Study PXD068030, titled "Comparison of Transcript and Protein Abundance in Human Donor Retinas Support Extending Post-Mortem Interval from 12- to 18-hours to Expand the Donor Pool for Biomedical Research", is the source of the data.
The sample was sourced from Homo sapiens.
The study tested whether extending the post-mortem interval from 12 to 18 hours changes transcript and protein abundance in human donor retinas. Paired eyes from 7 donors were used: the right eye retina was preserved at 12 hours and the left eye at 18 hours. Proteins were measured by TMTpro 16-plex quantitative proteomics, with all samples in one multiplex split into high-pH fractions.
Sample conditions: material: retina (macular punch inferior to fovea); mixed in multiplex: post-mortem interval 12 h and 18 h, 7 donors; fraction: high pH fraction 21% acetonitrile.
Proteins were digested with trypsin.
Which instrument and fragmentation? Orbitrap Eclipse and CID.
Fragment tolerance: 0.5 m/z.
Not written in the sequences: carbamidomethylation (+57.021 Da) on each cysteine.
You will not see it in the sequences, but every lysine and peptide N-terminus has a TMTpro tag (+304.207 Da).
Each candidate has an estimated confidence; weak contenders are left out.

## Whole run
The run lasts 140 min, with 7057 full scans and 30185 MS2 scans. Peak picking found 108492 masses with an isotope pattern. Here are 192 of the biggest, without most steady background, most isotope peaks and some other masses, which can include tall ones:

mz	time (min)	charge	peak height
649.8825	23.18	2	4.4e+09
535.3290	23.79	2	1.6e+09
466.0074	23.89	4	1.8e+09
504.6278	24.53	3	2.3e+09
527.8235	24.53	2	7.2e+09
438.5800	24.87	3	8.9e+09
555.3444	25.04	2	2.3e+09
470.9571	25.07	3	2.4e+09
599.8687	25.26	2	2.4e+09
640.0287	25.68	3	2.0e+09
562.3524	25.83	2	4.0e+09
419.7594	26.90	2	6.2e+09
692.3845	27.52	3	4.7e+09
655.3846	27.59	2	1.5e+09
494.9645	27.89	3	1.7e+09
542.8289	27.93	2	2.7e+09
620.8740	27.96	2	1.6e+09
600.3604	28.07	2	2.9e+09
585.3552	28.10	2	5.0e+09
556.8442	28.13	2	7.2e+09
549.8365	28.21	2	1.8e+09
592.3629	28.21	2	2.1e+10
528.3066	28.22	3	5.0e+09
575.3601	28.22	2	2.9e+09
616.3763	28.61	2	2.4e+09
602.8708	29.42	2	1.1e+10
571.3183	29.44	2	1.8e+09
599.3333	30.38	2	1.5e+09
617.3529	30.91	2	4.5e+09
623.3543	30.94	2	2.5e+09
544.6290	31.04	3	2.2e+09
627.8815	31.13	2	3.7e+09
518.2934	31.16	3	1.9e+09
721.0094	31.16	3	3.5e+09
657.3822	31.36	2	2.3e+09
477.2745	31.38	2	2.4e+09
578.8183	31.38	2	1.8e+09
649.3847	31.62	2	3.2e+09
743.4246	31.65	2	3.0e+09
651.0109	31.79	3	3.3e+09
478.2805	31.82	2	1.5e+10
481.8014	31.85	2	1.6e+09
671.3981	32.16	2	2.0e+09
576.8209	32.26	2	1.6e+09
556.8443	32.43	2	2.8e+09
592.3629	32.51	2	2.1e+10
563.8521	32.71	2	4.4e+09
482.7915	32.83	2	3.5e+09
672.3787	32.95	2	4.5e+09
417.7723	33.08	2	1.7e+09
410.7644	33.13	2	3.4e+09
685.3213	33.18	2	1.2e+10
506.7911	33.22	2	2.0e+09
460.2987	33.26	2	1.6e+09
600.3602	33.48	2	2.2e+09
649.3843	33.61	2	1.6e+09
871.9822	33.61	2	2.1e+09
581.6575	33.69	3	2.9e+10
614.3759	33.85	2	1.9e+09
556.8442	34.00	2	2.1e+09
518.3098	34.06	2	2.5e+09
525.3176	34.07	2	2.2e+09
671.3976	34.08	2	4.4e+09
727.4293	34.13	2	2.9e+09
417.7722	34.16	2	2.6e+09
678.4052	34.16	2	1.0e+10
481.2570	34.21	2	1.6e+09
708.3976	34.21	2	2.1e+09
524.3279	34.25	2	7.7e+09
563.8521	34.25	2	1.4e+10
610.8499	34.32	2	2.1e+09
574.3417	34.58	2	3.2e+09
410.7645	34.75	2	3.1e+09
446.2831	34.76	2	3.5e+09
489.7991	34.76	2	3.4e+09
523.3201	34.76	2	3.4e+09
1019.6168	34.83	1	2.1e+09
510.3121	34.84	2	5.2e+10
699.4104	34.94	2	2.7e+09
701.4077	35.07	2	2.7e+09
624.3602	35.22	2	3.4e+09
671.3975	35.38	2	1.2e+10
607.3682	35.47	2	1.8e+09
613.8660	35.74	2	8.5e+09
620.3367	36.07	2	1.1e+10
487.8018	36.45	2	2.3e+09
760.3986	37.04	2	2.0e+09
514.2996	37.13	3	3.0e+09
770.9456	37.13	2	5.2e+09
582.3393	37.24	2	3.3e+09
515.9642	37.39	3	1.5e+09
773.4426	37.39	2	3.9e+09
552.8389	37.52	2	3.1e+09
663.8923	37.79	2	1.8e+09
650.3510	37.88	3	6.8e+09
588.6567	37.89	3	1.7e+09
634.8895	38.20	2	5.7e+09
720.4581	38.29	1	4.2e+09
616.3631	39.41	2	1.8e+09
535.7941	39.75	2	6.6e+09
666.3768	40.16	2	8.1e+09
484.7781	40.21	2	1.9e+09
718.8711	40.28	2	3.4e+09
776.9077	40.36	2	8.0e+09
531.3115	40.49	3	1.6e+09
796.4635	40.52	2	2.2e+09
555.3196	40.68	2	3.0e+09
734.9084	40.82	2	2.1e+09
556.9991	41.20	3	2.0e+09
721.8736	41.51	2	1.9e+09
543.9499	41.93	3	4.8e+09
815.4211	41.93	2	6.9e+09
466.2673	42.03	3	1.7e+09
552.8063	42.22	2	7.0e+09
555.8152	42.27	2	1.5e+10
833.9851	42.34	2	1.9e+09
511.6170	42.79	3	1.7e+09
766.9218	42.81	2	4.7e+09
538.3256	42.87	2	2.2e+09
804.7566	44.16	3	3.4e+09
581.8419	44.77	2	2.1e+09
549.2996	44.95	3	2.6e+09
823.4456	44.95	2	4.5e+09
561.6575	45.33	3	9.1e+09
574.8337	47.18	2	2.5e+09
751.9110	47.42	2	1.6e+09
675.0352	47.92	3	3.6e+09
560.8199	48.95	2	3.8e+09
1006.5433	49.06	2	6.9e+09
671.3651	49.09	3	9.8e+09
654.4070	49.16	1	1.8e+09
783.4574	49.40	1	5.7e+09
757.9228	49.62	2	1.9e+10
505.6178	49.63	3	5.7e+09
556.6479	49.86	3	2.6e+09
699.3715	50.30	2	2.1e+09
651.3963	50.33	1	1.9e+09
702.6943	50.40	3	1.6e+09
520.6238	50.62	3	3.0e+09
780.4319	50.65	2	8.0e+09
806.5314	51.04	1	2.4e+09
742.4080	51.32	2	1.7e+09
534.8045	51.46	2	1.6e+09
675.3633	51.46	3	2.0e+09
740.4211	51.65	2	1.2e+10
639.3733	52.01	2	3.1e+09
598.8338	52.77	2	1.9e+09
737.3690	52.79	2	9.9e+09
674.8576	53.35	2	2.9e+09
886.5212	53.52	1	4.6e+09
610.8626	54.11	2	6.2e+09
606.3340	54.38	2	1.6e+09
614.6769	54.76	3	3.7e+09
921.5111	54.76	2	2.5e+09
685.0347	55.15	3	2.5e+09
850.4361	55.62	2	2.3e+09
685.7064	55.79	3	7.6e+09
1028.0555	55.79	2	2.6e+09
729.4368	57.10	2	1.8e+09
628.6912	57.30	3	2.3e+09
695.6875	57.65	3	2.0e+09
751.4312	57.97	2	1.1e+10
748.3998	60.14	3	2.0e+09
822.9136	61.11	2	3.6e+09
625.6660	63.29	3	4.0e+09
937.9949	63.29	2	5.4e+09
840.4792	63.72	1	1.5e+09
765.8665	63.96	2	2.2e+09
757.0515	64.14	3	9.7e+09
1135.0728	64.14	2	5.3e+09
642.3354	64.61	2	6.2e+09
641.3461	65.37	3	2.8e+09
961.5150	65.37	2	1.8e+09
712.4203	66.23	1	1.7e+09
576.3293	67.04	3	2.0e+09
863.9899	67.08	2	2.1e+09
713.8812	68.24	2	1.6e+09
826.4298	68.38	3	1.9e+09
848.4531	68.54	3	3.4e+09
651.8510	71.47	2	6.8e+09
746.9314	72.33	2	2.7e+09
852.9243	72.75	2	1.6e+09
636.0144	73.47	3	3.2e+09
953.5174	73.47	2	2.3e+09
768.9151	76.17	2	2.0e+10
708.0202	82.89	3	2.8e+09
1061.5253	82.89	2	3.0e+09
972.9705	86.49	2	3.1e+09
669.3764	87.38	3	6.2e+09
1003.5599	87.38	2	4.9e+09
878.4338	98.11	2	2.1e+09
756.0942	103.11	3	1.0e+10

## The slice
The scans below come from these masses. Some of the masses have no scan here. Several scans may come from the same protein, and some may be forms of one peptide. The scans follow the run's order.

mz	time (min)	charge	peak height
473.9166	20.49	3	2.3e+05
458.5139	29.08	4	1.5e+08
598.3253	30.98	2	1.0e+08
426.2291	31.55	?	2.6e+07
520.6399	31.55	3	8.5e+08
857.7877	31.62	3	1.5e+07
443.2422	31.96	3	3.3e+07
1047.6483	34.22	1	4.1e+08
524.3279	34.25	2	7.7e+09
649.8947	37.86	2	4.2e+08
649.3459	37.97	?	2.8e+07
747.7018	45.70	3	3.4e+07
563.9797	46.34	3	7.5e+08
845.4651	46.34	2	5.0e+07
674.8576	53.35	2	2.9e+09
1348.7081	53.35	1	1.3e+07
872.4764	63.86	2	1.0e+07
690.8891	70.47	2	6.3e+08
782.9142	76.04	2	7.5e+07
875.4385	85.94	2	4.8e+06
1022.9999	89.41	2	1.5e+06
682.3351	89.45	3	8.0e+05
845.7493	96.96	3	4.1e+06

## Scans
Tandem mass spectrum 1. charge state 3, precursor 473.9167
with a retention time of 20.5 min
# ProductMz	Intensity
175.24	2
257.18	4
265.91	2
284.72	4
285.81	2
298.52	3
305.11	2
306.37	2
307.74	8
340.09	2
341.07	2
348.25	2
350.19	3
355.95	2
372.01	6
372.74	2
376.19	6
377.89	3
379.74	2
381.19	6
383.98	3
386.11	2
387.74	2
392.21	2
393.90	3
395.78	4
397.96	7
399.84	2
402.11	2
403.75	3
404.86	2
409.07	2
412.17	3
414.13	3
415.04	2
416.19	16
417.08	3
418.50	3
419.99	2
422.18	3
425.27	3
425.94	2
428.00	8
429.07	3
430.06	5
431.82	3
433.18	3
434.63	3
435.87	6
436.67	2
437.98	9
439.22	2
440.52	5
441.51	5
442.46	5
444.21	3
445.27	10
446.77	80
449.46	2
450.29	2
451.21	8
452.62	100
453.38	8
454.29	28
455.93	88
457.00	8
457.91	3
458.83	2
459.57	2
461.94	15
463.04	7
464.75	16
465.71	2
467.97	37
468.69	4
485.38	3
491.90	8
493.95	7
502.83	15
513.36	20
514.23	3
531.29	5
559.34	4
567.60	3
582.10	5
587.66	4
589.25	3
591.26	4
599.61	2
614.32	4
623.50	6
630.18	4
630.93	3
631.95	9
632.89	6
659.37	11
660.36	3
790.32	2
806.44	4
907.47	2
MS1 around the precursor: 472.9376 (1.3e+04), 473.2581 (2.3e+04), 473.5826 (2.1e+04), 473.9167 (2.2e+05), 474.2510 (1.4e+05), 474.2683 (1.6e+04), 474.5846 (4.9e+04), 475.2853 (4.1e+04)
Proposed peptide: AHTM(ox)QDLQR [0.99]
Source protein: Retinol-binding protein 3 (RBP3, P10745)
Identified fragments:
y1: 175.24
b3(2+): 307.74
b1: 376.19
y3: 416.19
y3 13C: 417.08
b5(2+) or y7-H2O(2+): 445.27
y7(2+): 454.29
precursor-H2O(3+): 467.97
b6(2+): 502.83
b2: 513.36
b2 13C: 514.23
y4: 531.29
y5: 659.37
y5 13C: 660.36
y6: 806.44
y7: 907.47

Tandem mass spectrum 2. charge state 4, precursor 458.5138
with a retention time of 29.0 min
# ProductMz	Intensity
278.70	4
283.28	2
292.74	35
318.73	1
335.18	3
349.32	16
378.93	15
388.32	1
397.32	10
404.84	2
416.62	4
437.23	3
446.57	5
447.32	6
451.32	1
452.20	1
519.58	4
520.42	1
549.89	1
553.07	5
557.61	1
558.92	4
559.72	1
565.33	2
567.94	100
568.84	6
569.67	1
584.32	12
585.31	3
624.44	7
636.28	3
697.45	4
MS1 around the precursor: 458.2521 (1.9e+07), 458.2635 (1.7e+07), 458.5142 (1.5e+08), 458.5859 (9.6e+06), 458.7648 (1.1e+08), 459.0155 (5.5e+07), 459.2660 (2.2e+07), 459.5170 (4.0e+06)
Proposed peptide: AAHIPEN(deam)AKDR [0.95]
Source protein: Retinol-binding protein 3 (RBP3, P10745)
Identified fragments:
b3(2+): 292.74
b4(2+): 349.32
y7(3+): 378.93
y4(2+): 397.32
b2: 447.32
y7(2+): 567.94
b3: 584.32
b3 13C: 585.31
y8(2+): 624.44
b4: 697.45

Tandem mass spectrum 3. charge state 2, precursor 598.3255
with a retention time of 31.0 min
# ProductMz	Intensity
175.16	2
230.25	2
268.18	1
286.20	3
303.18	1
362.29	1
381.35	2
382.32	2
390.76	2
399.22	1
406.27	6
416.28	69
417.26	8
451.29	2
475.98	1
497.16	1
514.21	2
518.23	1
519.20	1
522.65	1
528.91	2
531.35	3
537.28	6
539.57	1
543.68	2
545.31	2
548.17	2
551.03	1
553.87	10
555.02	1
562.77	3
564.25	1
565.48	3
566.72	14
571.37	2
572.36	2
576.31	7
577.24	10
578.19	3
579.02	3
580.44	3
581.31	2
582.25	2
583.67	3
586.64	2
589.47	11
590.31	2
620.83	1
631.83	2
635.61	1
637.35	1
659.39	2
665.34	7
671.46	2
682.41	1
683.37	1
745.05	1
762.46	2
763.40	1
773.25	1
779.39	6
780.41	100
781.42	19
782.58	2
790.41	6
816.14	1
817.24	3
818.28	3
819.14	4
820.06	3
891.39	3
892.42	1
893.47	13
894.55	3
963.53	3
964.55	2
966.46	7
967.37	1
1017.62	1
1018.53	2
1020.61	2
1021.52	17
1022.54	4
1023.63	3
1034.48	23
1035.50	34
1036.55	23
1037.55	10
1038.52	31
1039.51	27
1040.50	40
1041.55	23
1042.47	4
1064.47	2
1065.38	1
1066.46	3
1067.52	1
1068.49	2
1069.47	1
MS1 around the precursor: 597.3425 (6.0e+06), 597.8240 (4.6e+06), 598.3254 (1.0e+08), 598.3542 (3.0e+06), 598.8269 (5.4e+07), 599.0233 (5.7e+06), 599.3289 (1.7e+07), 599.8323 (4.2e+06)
Against scan 1, this peptide measures about 224.09 Da lighter. Shared peaks include that scan's y1, y3 and y4.
Proposed peptide: TMQDLQR [0.99]
Source protein: Retinol-binding protein 3 (RBP3, P10745)
Identified fragments:
y1: 175.16
y2-NH3: 286.20
b1: 406.27
y3: 416.28
y3 13C: 417.26
y4: 531.35
b2: 537.28
precursor-H2O(2+): 589.47
b3: 665.34
b4-H2O: 762.46
b4: 780.41
b4 13C: 781.42
y6: 790.41
b5: 893.47
b5 13C: 894.55
b6: 1021.52
b6 13C: 1022.54

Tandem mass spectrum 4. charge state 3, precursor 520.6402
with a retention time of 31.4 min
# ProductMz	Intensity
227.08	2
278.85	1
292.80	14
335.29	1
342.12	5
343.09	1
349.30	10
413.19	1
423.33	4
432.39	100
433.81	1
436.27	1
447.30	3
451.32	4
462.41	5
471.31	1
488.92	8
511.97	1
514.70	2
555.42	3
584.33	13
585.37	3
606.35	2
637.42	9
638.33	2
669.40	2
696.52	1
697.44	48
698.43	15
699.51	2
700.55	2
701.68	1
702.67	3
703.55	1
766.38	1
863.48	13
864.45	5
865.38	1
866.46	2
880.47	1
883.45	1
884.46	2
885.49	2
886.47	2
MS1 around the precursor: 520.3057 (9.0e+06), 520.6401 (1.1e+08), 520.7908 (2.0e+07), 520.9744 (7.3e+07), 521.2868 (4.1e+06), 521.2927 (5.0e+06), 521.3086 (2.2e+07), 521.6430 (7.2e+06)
Against scan 2, the neutral mass is about 271.13 Da lighter. Shared peaks include that scan's b2, b3, b3(2+), b4 and b4(2+). Shifted by that mass, divided by the ion's charge: that scan's y7(2+) to 432.39 (y5(2+) here), y8(2+) to 488.92 (y6(2+) here).
Proposed peptide: AAHIPEN(deam)AK [0.95]
Source protein: Retinol-binding protein 3 (RBP3, P10745)
Identified fragments:
b3(2+): 292.80
b4(2+): 349.30
y5-H2O(2+): 423.33
y5(2+): 432.39
b2: 447.30
y1: 451.32
b6(2+): 462.41
y6(2+): 488.92
b8(2+): 555.42
b3: 584.33
b3 13C: 585.37
y3: 637.42
y3 13C: 638.33
b4: 697.44
b4 13C: 698.43
y5: 863.48
y5 13C: 864.45

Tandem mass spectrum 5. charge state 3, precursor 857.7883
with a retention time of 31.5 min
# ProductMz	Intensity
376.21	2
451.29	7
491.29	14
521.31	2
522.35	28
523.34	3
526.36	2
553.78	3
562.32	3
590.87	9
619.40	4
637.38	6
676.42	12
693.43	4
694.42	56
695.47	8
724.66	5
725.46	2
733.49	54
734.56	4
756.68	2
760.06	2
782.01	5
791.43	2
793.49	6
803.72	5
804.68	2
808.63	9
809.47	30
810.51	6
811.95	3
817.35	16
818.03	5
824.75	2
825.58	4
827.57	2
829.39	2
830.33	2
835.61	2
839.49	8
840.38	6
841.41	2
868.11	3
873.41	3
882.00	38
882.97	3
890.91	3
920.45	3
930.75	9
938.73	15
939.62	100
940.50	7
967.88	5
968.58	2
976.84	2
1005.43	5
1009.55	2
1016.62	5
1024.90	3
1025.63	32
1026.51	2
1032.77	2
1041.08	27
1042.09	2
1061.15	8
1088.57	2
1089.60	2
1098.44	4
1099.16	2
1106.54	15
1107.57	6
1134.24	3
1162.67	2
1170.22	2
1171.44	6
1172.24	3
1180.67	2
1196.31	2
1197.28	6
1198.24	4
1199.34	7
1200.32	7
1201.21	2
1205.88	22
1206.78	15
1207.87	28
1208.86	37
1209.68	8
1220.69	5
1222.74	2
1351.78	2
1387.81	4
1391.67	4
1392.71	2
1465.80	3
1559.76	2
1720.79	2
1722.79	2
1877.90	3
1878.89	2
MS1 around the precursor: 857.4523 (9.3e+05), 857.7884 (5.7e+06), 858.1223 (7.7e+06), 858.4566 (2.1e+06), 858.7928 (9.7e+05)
Proposed peptide: ADAGKEGNNPAEN(deam)GDAK [0.99]
Source protein: Non-histone chromosomal protein HMG-17 (HMGN2, P05204)
Identified fragments:
y1: 451.29
b2: 491.29
y2: 522.35
y2 13C: 523.34
b5(2+): 526.36
y8(2+): 553.78
b3: 562.32
b6(2+): 590.87
y3: 637.38
b8(2+) or y4-H2O: 676.42
y4: 694.42
y4 13C: 695.47
b9(2+): 733.49
b10(2+): 782.01
b11-H2O(2+): 808.63
y5: 809.47
y5 13C: 810.51
b11(2+): 817.35
b12(2+): 882.00
y6-H2O: 920.45
b13-H2O(2+): 930.75
b13(2+): 939.62
y7: 1009.55
b15(2+): 1025.63
y15(2+): 1041.08
b16(2+): 1061.15
y8-H2O: 1088.57
y8: 1106.54
y8 13C: 1107.57
b6: 1180.67
b8: 1351.78
y11: 1391.67
y11 13C: 1392.71
b9: 1465.80
b13: 1877.90
b13 13C: 1878.89

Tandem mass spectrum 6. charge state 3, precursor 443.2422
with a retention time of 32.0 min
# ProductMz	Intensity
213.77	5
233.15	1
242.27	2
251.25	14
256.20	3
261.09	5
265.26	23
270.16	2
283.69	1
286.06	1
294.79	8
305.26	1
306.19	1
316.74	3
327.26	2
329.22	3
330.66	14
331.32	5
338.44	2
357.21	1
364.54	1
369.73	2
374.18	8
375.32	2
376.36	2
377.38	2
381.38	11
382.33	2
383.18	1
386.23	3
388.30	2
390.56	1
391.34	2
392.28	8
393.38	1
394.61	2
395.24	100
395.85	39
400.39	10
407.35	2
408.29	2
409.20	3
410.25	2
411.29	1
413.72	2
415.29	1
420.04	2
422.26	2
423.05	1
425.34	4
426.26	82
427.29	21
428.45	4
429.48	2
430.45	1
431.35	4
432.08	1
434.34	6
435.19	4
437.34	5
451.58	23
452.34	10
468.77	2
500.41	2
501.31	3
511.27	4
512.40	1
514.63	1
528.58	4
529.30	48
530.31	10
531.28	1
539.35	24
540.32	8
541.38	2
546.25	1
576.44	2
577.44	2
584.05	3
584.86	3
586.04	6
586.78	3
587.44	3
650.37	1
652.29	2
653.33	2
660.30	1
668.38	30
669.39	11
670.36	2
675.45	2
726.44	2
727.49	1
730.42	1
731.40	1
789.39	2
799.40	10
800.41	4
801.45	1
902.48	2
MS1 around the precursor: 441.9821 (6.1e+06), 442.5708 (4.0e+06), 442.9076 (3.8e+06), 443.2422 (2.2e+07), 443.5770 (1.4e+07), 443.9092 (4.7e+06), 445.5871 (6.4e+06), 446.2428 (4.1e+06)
Proposed peptide: SHMELPGPR [0.99]
Source protein: Retinol-binding protein 3 (RBP3, P10745)
Identified fragments:
y4(2+): 213.77
b2(2+): 265.26
y3: 329.22
b3(2+): 330.66
b1: 392.28
b1 13C: 393.38
b4(2+): 395.24
y7(2+): 400.39
y4-NH3: 409.20
y4: 426.26
y4 13C: 427.29
b5(2+): 451.58
a2: 501.31
b2-H2O: 511.27
b2-H2O 13C: 512.40
b2: 529.30
b2 13C: 530.31
y5: 539.35
y5 13C: 540.32
b8(2+): 577.44
y6: 668.38
y6 13C: 669.39
y7: 799.40
y7 13C: 800.41
b5: 902.48

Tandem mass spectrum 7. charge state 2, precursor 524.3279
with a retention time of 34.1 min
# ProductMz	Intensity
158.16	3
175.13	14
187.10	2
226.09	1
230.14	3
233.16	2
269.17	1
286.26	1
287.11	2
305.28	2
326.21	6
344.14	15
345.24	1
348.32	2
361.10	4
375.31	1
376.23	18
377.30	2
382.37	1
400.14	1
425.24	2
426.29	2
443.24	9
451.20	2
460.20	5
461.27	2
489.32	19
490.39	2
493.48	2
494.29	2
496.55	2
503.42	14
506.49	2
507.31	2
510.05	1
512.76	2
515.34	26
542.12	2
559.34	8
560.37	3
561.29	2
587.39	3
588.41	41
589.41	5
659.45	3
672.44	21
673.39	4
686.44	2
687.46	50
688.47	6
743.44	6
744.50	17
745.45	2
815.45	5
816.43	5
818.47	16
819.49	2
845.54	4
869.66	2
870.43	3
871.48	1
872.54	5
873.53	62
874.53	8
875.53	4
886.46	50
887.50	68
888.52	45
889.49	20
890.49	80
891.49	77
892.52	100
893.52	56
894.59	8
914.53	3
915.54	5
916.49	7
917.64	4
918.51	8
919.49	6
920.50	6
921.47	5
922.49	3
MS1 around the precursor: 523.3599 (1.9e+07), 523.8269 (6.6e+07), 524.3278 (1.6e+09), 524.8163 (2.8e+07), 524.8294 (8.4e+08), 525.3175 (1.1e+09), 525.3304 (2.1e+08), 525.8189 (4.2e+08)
Proposed peptide: AIVVGER [0.99]
Source protein: Retinol-binding protein 3 (RBP3, P10745)
Identified fragments:
y1-NH3: 158.16
y1: 175.13
y3-NH3: 344.14
a1: 348.32
y3: 361.10
b1: 376.23
b1 13C: 377.30
y4-NH3: 443.24
y4: 460.20
b2: 489.32
b2 13C: 490.39
precursor-H2O(2+): 515.34
y5: 559.34
b3: 588.41
b3 13C: 589.41
a4: 659.45
y6: 672.44
y6 13C: 673.39
b4: 687.46
b4 13C: 688.47
b5: 744.50
b5 13C: 745.45
a6: 845.54
b6: 873.53
b6 13C: 874.53

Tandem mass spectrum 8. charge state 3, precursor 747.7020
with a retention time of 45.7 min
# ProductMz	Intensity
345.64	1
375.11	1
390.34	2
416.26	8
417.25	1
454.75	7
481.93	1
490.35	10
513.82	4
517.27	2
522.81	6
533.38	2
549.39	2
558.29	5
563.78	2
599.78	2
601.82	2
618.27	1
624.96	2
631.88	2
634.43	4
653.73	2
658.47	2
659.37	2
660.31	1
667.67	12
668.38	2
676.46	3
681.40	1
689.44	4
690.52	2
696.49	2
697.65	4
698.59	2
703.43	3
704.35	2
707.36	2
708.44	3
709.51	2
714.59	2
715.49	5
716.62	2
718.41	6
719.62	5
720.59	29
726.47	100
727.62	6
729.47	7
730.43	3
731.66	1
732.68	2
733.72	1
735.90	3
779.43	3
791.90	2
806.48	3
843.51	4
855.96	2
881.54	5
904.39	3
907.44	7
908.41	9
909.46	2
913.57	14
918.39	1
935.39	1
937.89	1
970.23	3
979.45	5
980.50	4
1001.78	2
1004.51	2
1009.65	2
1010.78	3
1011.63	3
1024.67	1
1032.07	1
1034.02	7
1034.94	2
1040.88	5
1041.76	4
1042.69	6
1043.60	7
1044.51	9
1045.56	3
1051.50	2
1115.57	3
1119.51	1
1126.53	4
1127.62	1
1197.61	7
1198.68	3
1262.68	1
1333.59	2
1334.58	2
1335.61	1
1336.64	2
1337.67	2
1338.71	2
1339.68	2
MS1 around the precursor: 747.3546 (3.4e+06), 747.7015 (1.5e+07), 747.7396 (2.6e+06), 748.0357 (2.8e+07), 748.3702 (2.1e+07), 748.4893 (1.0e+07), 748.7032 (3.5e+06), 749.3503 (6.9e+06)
Compared with scan 1, this peptide measures about 821.36 Da heavier. Recurring here: scan 1's y3, y6 and y7. Shifted by that mass, divided by the ion's charge: scan 1's b1 to 1197.61 (b10 here), b3(2+) to 718.41 (b12(2+) here), b6(2+) to 913.57 (b15(2+) here).
Proposed peptide: TSGSAAEAFAHTM(ox)QDLQR [0.99]
Source protein: Retinol-binding protein 3 (RBP3, P10745)
Identified fragments:
y3: 416.26
y3 13C: 417.25
b8(2+): 490.35
y9(2+): 558.29
y10(2+): 631.88
y11(2+) or b11(2+): 667.67
b5: 708.44
b5 13C: 709.51
b12(2+): 718.41
b6: 779.43
y6: 806.48
y7: 907.44
b7: 908.41
b15(2+): 913.57
b8: 979.45
b17(2+): 1034.02
y8: 1044.51
y8 13C: 1045.56
y9: 1115.57
b9: 1126.53
b9 13C: 1127.62
b10: 1197.61
b10 13C: 1198.68
y11: 1333.59

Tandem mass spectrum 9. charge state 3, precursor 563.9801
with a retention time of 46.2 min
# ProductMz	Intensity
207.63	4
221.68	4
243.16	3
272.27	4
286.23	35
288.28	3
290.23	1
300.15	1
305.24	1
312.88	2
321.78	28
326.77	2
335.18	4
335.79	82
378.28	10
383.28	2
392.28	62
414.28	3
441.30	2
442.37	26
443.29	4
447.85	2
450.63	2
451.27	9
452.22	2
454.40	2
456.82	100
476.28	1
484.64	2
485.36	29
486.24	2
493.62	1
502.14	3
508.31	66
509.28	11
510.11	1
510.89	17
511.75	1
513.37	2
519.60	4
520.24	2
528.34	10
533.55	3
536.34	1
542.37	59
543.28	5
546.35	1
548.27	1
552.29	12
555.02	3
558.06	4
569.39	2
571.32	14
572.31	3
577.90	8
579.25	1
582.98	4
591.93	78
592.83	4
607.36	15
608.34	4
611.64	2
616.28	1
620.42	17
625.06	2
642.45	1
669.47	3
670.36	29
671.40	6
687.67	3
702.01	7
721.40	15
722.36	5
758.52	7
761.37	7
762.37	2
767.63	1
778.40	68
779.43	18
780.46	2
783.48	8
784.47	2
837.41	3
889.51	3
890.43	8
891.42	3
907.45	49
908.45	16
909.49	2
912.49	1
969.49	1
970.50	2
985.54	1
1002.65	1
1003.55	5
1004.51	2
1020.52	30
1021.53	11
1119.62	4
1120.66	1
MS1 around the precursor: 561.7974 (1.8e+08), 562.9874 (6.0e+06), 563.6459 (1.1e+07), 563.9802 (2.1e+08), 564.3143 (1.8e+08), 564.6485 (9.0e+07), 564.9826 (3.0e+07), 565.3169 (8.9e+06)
Proposed peptide: HEVLEGNVGYLR [0.99]
Source protein: Retinol-binding protein 3 (RBP3, P10745)
Identified fragments:
b1(2+): 221.68
b2(2+): 286.23
y2: 288.28
b3(2+): 335.79
b4(2+): 392.28
a1: 414.28
b1: 442.37
b1 13C: 443.29
y3: 451.27
y3 13C: 452.22
b5(2+): 456.82
b6(2+): 485.36
y4: 508.31
y4 13C: 509.28
y9(2+): 510.89
b7(2+): 542.37
b2: 571.32
b2 13C: 572.31
b8(2+): 591.93
y5: 607.36
y5 13C: 608.34
b9(2+): 620.42
b3: 670.36
b3 13C: 671.40
b10(2+): 702.01
y6: 721.40
y6 13C: 722.36
b11(2+): 758.52
y7-NH3: 761.37
y7-NH3 13C: 762.37
y7: 778.40
y7 13C: 779.43
b4: 783.48
b4 13C: 784.47
y8-NH3: 890.43
y8-NH3 13C: 891.42
y8: 907.45
y8 13C: 908.45
y9-NH3: 1003.55
y9-NH3 13C: 1004.51
y9: 1020.52
y9 13C: 1021.53
y10: 1119.62
y10 13C: 1120.66

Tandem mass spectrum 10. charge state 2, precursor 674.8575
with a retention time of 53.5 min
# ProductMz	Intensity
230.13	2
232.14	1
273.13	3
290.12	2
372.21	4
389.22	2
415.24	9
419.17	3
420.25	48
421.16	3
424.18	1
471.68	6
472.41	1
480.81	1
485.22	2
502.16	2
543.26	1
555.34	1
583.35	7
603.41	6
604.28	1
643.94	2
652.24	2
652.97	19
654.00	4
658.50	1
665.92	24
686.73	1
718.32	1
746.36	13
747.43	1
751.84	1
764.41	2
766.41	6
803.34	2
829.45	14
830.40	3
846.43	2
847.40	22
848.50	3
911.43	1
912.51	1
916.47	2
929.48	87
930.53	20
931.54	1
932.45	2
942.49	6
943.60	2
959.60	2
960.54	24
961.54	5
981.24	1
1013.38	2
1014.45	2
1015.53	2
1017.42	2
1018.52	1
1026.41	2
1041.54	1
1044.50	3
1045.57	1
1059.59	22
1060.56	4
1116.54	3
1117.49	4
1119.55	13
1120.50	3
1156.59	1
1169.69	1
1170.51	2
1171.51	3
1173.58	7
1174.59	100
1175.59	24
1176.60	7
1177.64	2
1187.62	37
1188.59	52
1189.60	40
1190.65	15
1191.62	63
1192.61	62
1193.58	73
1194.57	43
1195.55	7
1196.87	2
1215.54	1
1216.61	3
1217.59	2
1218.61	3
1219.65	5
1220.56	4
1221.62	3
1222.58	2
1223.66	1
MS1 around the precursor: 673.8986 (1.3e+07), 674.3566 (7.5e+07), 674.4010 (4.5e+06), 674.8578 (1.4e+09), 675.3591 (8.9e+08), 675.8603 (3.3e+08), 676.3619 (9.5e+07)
Proposed peptide: DYYTLVDR [0.99]
Source protein: Retinol-binding protein 3 (RBP3, P10745)
Identified fragments:
y2-NH3: 273.13
y2: 290.12
y3-NH3: 372.21
y3: 389.22
b1: 420.25
b1 13C: 421.16
b2: 583.35
y5: 603.41
y5 13C: 604.28
precursor-H2O(2+): 665.92
b3: 746.36
b3 13C: 747.43
y6: 766.41
b4-H2O: 829.45
b4-H2O 13C: 830.40
b4: 847.40
b4 13C: 848.50
y7: 929.48
y7 13C: 930.53
b5-H2O: 942.49
b5-H2O 13C: 943.60
b5: 960.54
b5 13C: 961.54
b6: 1059.59
b6 13C: 1060.56
b7: 1174.59
b7 13C: 1175.59

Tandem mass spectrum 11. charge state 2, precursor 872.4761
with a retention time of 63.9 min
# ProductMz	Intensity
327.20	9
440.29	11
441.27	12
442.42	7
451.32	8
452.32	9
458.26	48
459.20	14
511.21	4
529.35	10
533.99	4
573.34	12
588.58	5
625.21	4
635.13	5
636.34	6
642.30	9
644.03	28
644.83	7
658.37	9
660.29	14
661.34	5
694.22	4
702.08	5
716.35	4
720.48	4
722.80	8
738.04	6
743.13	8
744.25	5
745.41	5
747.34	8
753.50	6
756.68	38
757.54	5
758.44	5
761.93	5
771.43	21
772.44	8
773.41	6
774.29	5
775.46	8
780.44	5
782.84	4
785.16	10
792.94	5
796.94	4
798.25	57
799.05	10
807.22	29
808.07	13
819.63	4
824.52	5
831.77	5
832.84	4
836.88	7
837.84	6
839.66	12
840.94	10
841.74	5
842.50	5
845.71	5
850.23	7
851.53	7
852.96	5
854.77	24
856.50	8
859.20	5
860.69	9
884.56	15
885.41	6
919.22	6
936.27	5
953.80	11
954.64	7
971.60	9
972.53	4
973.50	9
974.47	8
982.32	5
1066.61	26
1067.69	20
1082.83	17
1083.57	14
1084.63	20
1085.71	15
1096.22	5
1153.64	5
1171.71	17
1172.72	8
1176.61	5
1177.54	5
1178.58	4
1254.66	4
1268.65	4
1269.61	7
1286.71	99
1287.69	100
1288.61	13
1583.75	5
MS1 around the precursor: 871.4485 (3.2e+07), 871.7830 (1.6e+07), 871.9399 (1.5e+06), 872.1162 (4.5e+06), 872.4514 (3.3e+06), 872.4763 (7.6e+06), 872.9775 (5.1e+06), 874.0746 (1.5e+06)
Proposed peptide: SHEILSISDPQTL [0.99]
Source protein: Retinol-binding protein 3 (RBP3, P10745)
Identified fragments:
y4-H2O: 440.29
y4-NH3: 441.27
y4: 458.26
y4 13C: 459.20
b2-H2O: 511.21
b2: 529.35
y5: 573.34
y6-H2O: 642.30
b9(2+): 644.03
b3: 658.37
y6: 660.29
y6 13C: 661.34
b4-H2O: 753.50
b11(2+): 756.68
b4: 771.43
b4 13C: 772.44
a5: 856.50
b5: 884.56
b5 13C: 885.41
b6: 971.60
b6 13C: 972.53
y9: 973.50
b7-H2O: 1066.61
b7-H2O 13C: 1067.69
b7: 1084.63
b7 13C: 1085.71
b8-H2O: 1153.64
b8: 1171.71
b8 13C: 1172.72
b9-H2O: 1268.65
b9: 1286.71
b9 13C: 1287.69

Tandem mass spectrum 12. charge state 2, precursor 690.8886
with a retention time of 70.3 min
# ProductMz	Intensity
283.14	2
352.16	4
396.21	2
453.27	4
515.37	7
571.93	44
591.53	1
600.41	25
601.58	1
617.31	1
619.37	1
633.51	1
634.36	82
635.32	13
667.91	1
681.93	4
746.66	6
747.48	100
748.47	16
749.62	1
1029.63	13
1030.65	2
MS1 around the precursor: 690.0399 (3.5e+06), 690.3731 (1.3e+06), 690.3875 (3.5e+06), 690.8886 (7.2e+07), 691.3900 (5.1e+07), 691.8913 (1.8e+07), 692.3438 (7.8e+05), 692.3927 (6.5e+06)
Proposed peptide: TEVLPGQLGY [0.75]
Source protein: Retinol-binding protein 3 (RBP3, P10745), if the peptide is right
Identified fragments:
y3: 352.16
y6 or b3: 634.36
precursor-H2O(2+): 681.93
b4 or y7: 747.48
b7: 1029.63
b7 13C: 1030.65

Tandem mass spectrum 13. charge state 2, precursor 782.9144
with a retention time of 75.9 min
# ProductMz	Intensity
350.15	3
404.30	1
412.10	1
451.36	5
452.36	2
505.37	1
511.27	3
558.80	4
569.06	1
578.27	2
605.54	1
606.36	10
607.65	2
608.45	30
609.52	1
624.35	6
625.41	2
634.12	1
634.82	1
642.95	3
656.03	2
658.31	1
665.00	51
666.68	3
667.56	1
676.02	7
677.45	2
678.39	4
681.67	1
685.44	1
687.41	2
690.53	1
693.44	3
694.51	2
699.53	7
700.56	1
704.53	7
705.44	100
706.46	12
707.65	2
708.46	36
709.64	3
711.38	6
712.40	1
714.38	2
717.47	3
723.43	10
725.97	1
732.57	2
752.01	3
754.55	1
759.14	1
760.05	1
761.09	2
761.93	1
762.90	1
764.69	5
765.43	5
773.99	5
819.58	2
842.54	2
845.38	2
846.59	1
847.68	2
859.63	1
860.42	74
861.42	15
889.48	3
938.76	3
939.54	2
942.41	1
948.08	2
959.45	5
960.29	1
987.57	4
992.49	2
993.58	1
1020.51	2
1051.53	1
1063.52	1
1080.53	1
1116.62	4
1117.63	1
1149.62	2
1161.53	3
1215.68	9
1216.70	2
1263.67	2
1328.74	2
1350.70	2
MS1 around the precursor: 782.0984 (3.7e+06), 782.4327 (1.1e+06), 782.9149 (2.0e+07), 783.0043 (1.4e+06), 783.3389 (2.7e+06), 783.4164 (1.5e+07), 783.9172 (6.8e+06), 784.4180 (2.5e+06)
Proposed peptide: VDSVPGQEVLSM [0.99]
Source protein: Retinol-binding protein 3 (RBP3, P10745)
Identified fragments:
y3: 350.15
y5: 578.27
b3: 606.36
b4-H2O: 687.41
b4: 705.44
precursor-H2O(2+): 773.99
y8: 860.42
y8 13C: 861.42
y9: 959.45
y9 13C: 960.29
b7: 987.57
b8: 1116.62
b8 13C: 1117.63
y11: 1161.53
b9: 1215.68
b9 13C: 1216.70
b10: 1328.74

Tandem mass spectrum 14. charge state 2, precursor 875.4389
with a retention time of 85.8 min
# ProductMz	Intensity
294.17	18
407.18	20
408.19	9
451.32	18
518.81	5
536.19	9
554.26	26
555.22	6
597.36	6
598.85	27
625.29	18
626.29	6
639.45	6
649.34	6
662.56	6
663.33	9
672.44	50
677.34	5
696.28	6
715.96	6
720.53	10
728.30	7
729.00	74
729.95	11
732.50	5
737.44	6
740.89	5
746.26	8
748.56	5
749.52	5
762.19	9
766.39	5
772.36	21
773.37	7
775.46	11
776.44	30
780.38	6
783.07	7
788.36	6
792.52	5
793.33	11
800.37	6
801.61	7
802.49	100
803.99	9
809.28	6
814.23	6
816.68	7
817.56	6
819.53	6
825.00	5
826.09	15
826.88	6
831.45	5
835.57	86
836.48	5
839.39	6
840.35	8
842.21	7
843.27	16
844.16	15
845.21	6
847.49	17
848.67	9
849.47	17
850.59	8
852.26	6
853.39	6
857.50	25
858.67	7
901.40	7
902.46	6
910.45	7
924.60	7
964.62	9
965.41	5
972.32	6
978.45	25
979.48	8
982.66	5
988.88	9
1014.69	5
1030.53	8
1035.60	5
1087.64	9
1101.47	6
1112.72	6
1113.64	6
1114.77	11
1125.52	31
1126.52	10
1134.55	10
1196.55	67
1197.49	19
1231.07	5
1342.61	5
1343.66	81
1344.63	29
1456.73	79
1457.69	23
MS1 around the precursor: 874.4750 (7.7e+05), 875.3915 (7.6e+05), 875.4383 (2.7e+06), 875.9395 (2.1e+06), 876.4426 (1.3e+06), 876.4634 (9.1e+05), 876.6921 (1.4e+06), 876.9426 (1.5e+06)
Proposed peptide: TATAAEEFAFLM(ox)Q [0.99]
Source protein: Retinol-binding protein 3 (RBP3, P10745)
Identified fragments:
y2: 294.17
y3: 407.18
y4-H2O: 536.19
y4: 554.26
y4 13C: 555.22
y5: 625.29
y5 13C: 626.29
b4: 649.34
b5: 720.53
y6: 772.36
y6 13C: 773.37
b6-H2O: 831.45
b6: 849.47
b6 13C: 850.59
y7: 901.40
b7: 978.45
b7 13C: 979.48
y8: 1030.53
y9: 1101.47
b8: 1125.52
b8 13C: 1126.52
b9: 1196.55
b9 13C: 1197.49
b10: 1343.66
y12: 1344.63
b11: 1456.73
b11 13C: 1457.69

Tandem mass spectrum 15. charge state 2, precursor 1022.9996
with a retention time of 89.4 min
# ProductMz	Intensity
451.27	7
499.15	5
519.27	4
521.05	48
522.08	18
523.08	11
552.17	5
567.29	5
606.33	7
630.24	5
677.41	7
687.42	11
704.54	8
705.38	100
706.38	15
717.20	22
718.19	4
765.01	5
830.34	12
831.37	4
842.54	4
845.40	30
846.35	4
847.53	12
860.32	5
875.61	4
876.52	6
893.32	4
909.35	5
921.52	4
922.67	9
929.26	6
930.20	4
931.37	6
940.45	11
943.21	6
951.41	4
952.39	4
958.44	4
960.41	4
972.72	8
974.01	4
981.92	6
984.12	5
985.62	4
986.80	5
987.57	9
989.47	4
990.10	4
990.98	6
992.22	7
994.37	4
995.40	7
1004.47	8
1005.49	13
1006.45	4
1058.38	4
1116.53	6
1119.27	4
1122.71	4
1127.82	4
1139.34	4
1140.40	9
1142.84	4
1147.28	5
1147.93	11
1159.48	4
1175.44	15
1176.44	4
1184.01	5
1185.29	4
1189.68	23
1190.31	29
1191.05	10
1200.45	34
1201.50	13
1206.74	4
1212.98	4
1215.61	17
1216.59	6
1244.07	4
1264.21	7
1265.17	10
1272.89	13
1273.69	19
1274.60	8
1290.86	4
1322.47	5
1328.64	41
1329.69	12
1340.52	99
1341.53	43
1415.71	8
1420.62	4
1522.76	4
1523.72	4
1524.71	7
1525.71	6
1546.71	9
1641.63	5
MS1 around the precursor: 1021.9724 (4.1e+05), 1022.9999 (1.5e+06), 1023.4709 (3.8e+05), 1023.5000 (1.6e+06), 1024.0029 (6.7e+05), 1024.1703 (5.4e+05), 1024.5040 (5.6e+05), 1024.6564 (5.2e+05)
Compared with scan 13, this peptide measures about 480.17 Da heavier. Recurring here: that scan's b3, b4, b7, b8, b9 and b10. Shifted by that mass: scan 13's y3 to 830.34 (y7 here), y5 to 1058.38 (y9 here), y8 to 1340.52 (y12 here), y11 to 1641.63 (y15 here).
Proposed peptide: VDSVPGQEVLSMM(ox)GEF [0.95]
Source protein: Retinol-binding protein 3 (RBP3, P10745)
Identified fragments:
y4: 499.15
b2: 519.27
b3: 606.33
y5: 630.24
a4: 677.41
b4-H2O: 687.42
b4: 705.38
b4 13C: 706.38
y6: 717.20
y6 13C: 718.19
y7: 830.34
b7: 987.57
y9: 1058.38
b8: 1116.53
b9: 1215.61
b9 13C: 1216.59
y12-H2O: 1322.47
b10: 1328.64
b10 13C: 1329.69
y12: 1340.52
y12 13C: 1341.53
b11: 1415.71
b12: 1546.71
y15: 1641.63

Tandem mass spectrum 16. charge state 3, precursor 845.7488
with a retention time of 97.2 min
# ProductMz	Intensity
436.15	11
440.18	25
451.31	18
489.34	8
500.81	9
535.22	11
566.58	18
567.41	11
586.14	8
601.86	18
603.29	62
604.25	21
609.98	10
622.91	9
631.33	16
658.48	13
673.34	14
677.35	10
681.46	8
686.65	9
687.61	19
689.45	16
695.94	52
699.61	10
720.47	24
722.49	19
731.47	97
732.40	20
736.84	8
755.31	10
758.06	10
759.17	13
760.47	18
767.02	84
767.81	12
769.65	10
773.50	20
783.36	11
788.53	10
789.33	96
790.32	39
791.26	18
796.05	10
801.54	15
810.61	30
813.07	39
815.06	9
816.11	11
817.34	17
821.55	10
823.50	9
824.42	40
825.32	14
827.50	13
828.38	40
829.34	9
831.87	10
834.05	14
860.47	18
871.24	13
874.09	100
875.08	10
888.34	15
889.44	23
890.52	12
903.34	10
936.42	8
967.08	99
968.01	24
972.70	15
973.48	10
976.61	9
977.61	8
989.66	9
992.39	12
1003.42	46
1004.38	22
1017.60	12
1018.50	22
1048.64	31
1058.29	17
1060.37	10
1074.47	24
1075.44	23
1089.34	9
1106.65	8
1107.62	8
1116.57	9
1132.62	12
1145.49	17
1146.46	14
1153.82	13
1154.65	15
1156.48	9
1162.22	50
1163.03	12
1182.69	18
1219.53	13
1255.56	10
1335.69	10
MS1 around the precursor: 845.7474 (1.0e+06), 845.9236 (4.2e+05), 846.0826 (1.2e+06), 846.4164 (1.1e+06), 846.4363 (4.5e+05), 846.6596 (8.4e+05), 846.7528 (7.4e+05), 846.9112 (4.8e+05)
Proposed peptide: ALSLAENEEEAADVWYNLGH [0.99]
Source protein: Tetratricopeptide repeat protein 8 (TTC8, Q8TAM2)
Identified fragments:
y4: 440.18
b2: 489.34
y5: 603.29
y5 13C: 604.25
b4: 689.45
b10(2+): 695.94
b11(2+): 731.47
b5: 760.47
b12(2+) or y13(2+): 767.02
y6: 789.33
y6 13C: 790.32
b14(2+): 874.09
y7 or y15(2+): 888.34
b6: 889.44
b6 13C: 890.52
b15(2+): 967.08
y8: 1003.42
y8 13C: 1004.38
b16(2+): 1048.64
y9: 1074.47
b8: 1132.62
y10: 1145.49
y10 13C: 1146.46
b18(2+): 1162.22

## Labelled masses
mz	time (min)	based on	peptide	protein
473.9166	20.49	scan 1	AHTM(ox)QDLQR	RBP3
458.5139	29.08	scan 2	AAHIPEN(deam)AKDR	RBP3
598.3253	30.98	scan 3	TMQDLQR	RBP3
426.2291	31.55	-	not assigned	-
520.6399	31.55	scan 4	AAHIPEN(deam)AK	RBP3
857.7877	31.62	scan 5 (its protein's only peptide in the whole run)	ADAGKEGNNPAEN(deam)GDAK	HMGN2 (rests on one peptide)
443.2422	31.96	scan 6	SHMELPGPR	RBP3
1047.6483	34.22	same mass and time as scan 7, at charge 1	AIVVGER	RBP3
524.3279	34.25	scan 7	AIVVGER	RBP3
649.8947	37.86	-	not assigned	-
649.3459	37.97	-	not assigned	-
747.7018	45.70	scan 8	TSGSAAEAFAHTM(ox)QDLQR	RBP3
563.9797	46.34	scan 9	HEVLEGNVGYLR	RBP3
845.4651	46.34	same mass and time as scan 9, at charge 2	HEVLEGNVGYLR	RBP3
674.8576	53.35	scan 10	DYYTLVDR	RBP3
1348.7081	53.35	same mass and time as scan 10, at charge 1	DYYTLVDR	RBP3
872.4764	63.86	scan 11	SHEILSISDPQTL	RBP3
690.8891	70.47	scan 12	TEVLPGQLGY (uncertain)	RBP3, if the peptide is right
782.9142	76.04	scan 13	VDSVPGQEVLSM	RBP3
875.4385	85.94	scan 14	TATAAEEFAFLM(ox)Q	RBP3
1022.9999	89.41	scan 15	VDSVPGQEVLSMM(ox)GEF	RBP3
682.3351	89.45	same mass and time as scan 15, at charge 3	VDSVPGQEVLSMM(ox)GEF	RBP3
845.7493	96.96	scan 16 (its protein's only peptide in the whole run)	ALSLAENEEEAADVWYNLGH	TTC8 (rests on one peptide)

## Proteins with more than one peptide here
- Scans 1, 2, 3, 4, 6, 7, 8, 9, 10, 11, 13, 14 and 15: 13 peptides of Retinol-binding protein 3 (RBP3, P10745). These scans cover residues 58-70, 123-150, 252-258, 339-346, 522-530, 545-557, 847-864 and 1000-1010 of its 1247 residues. Scan 12 may belong here too.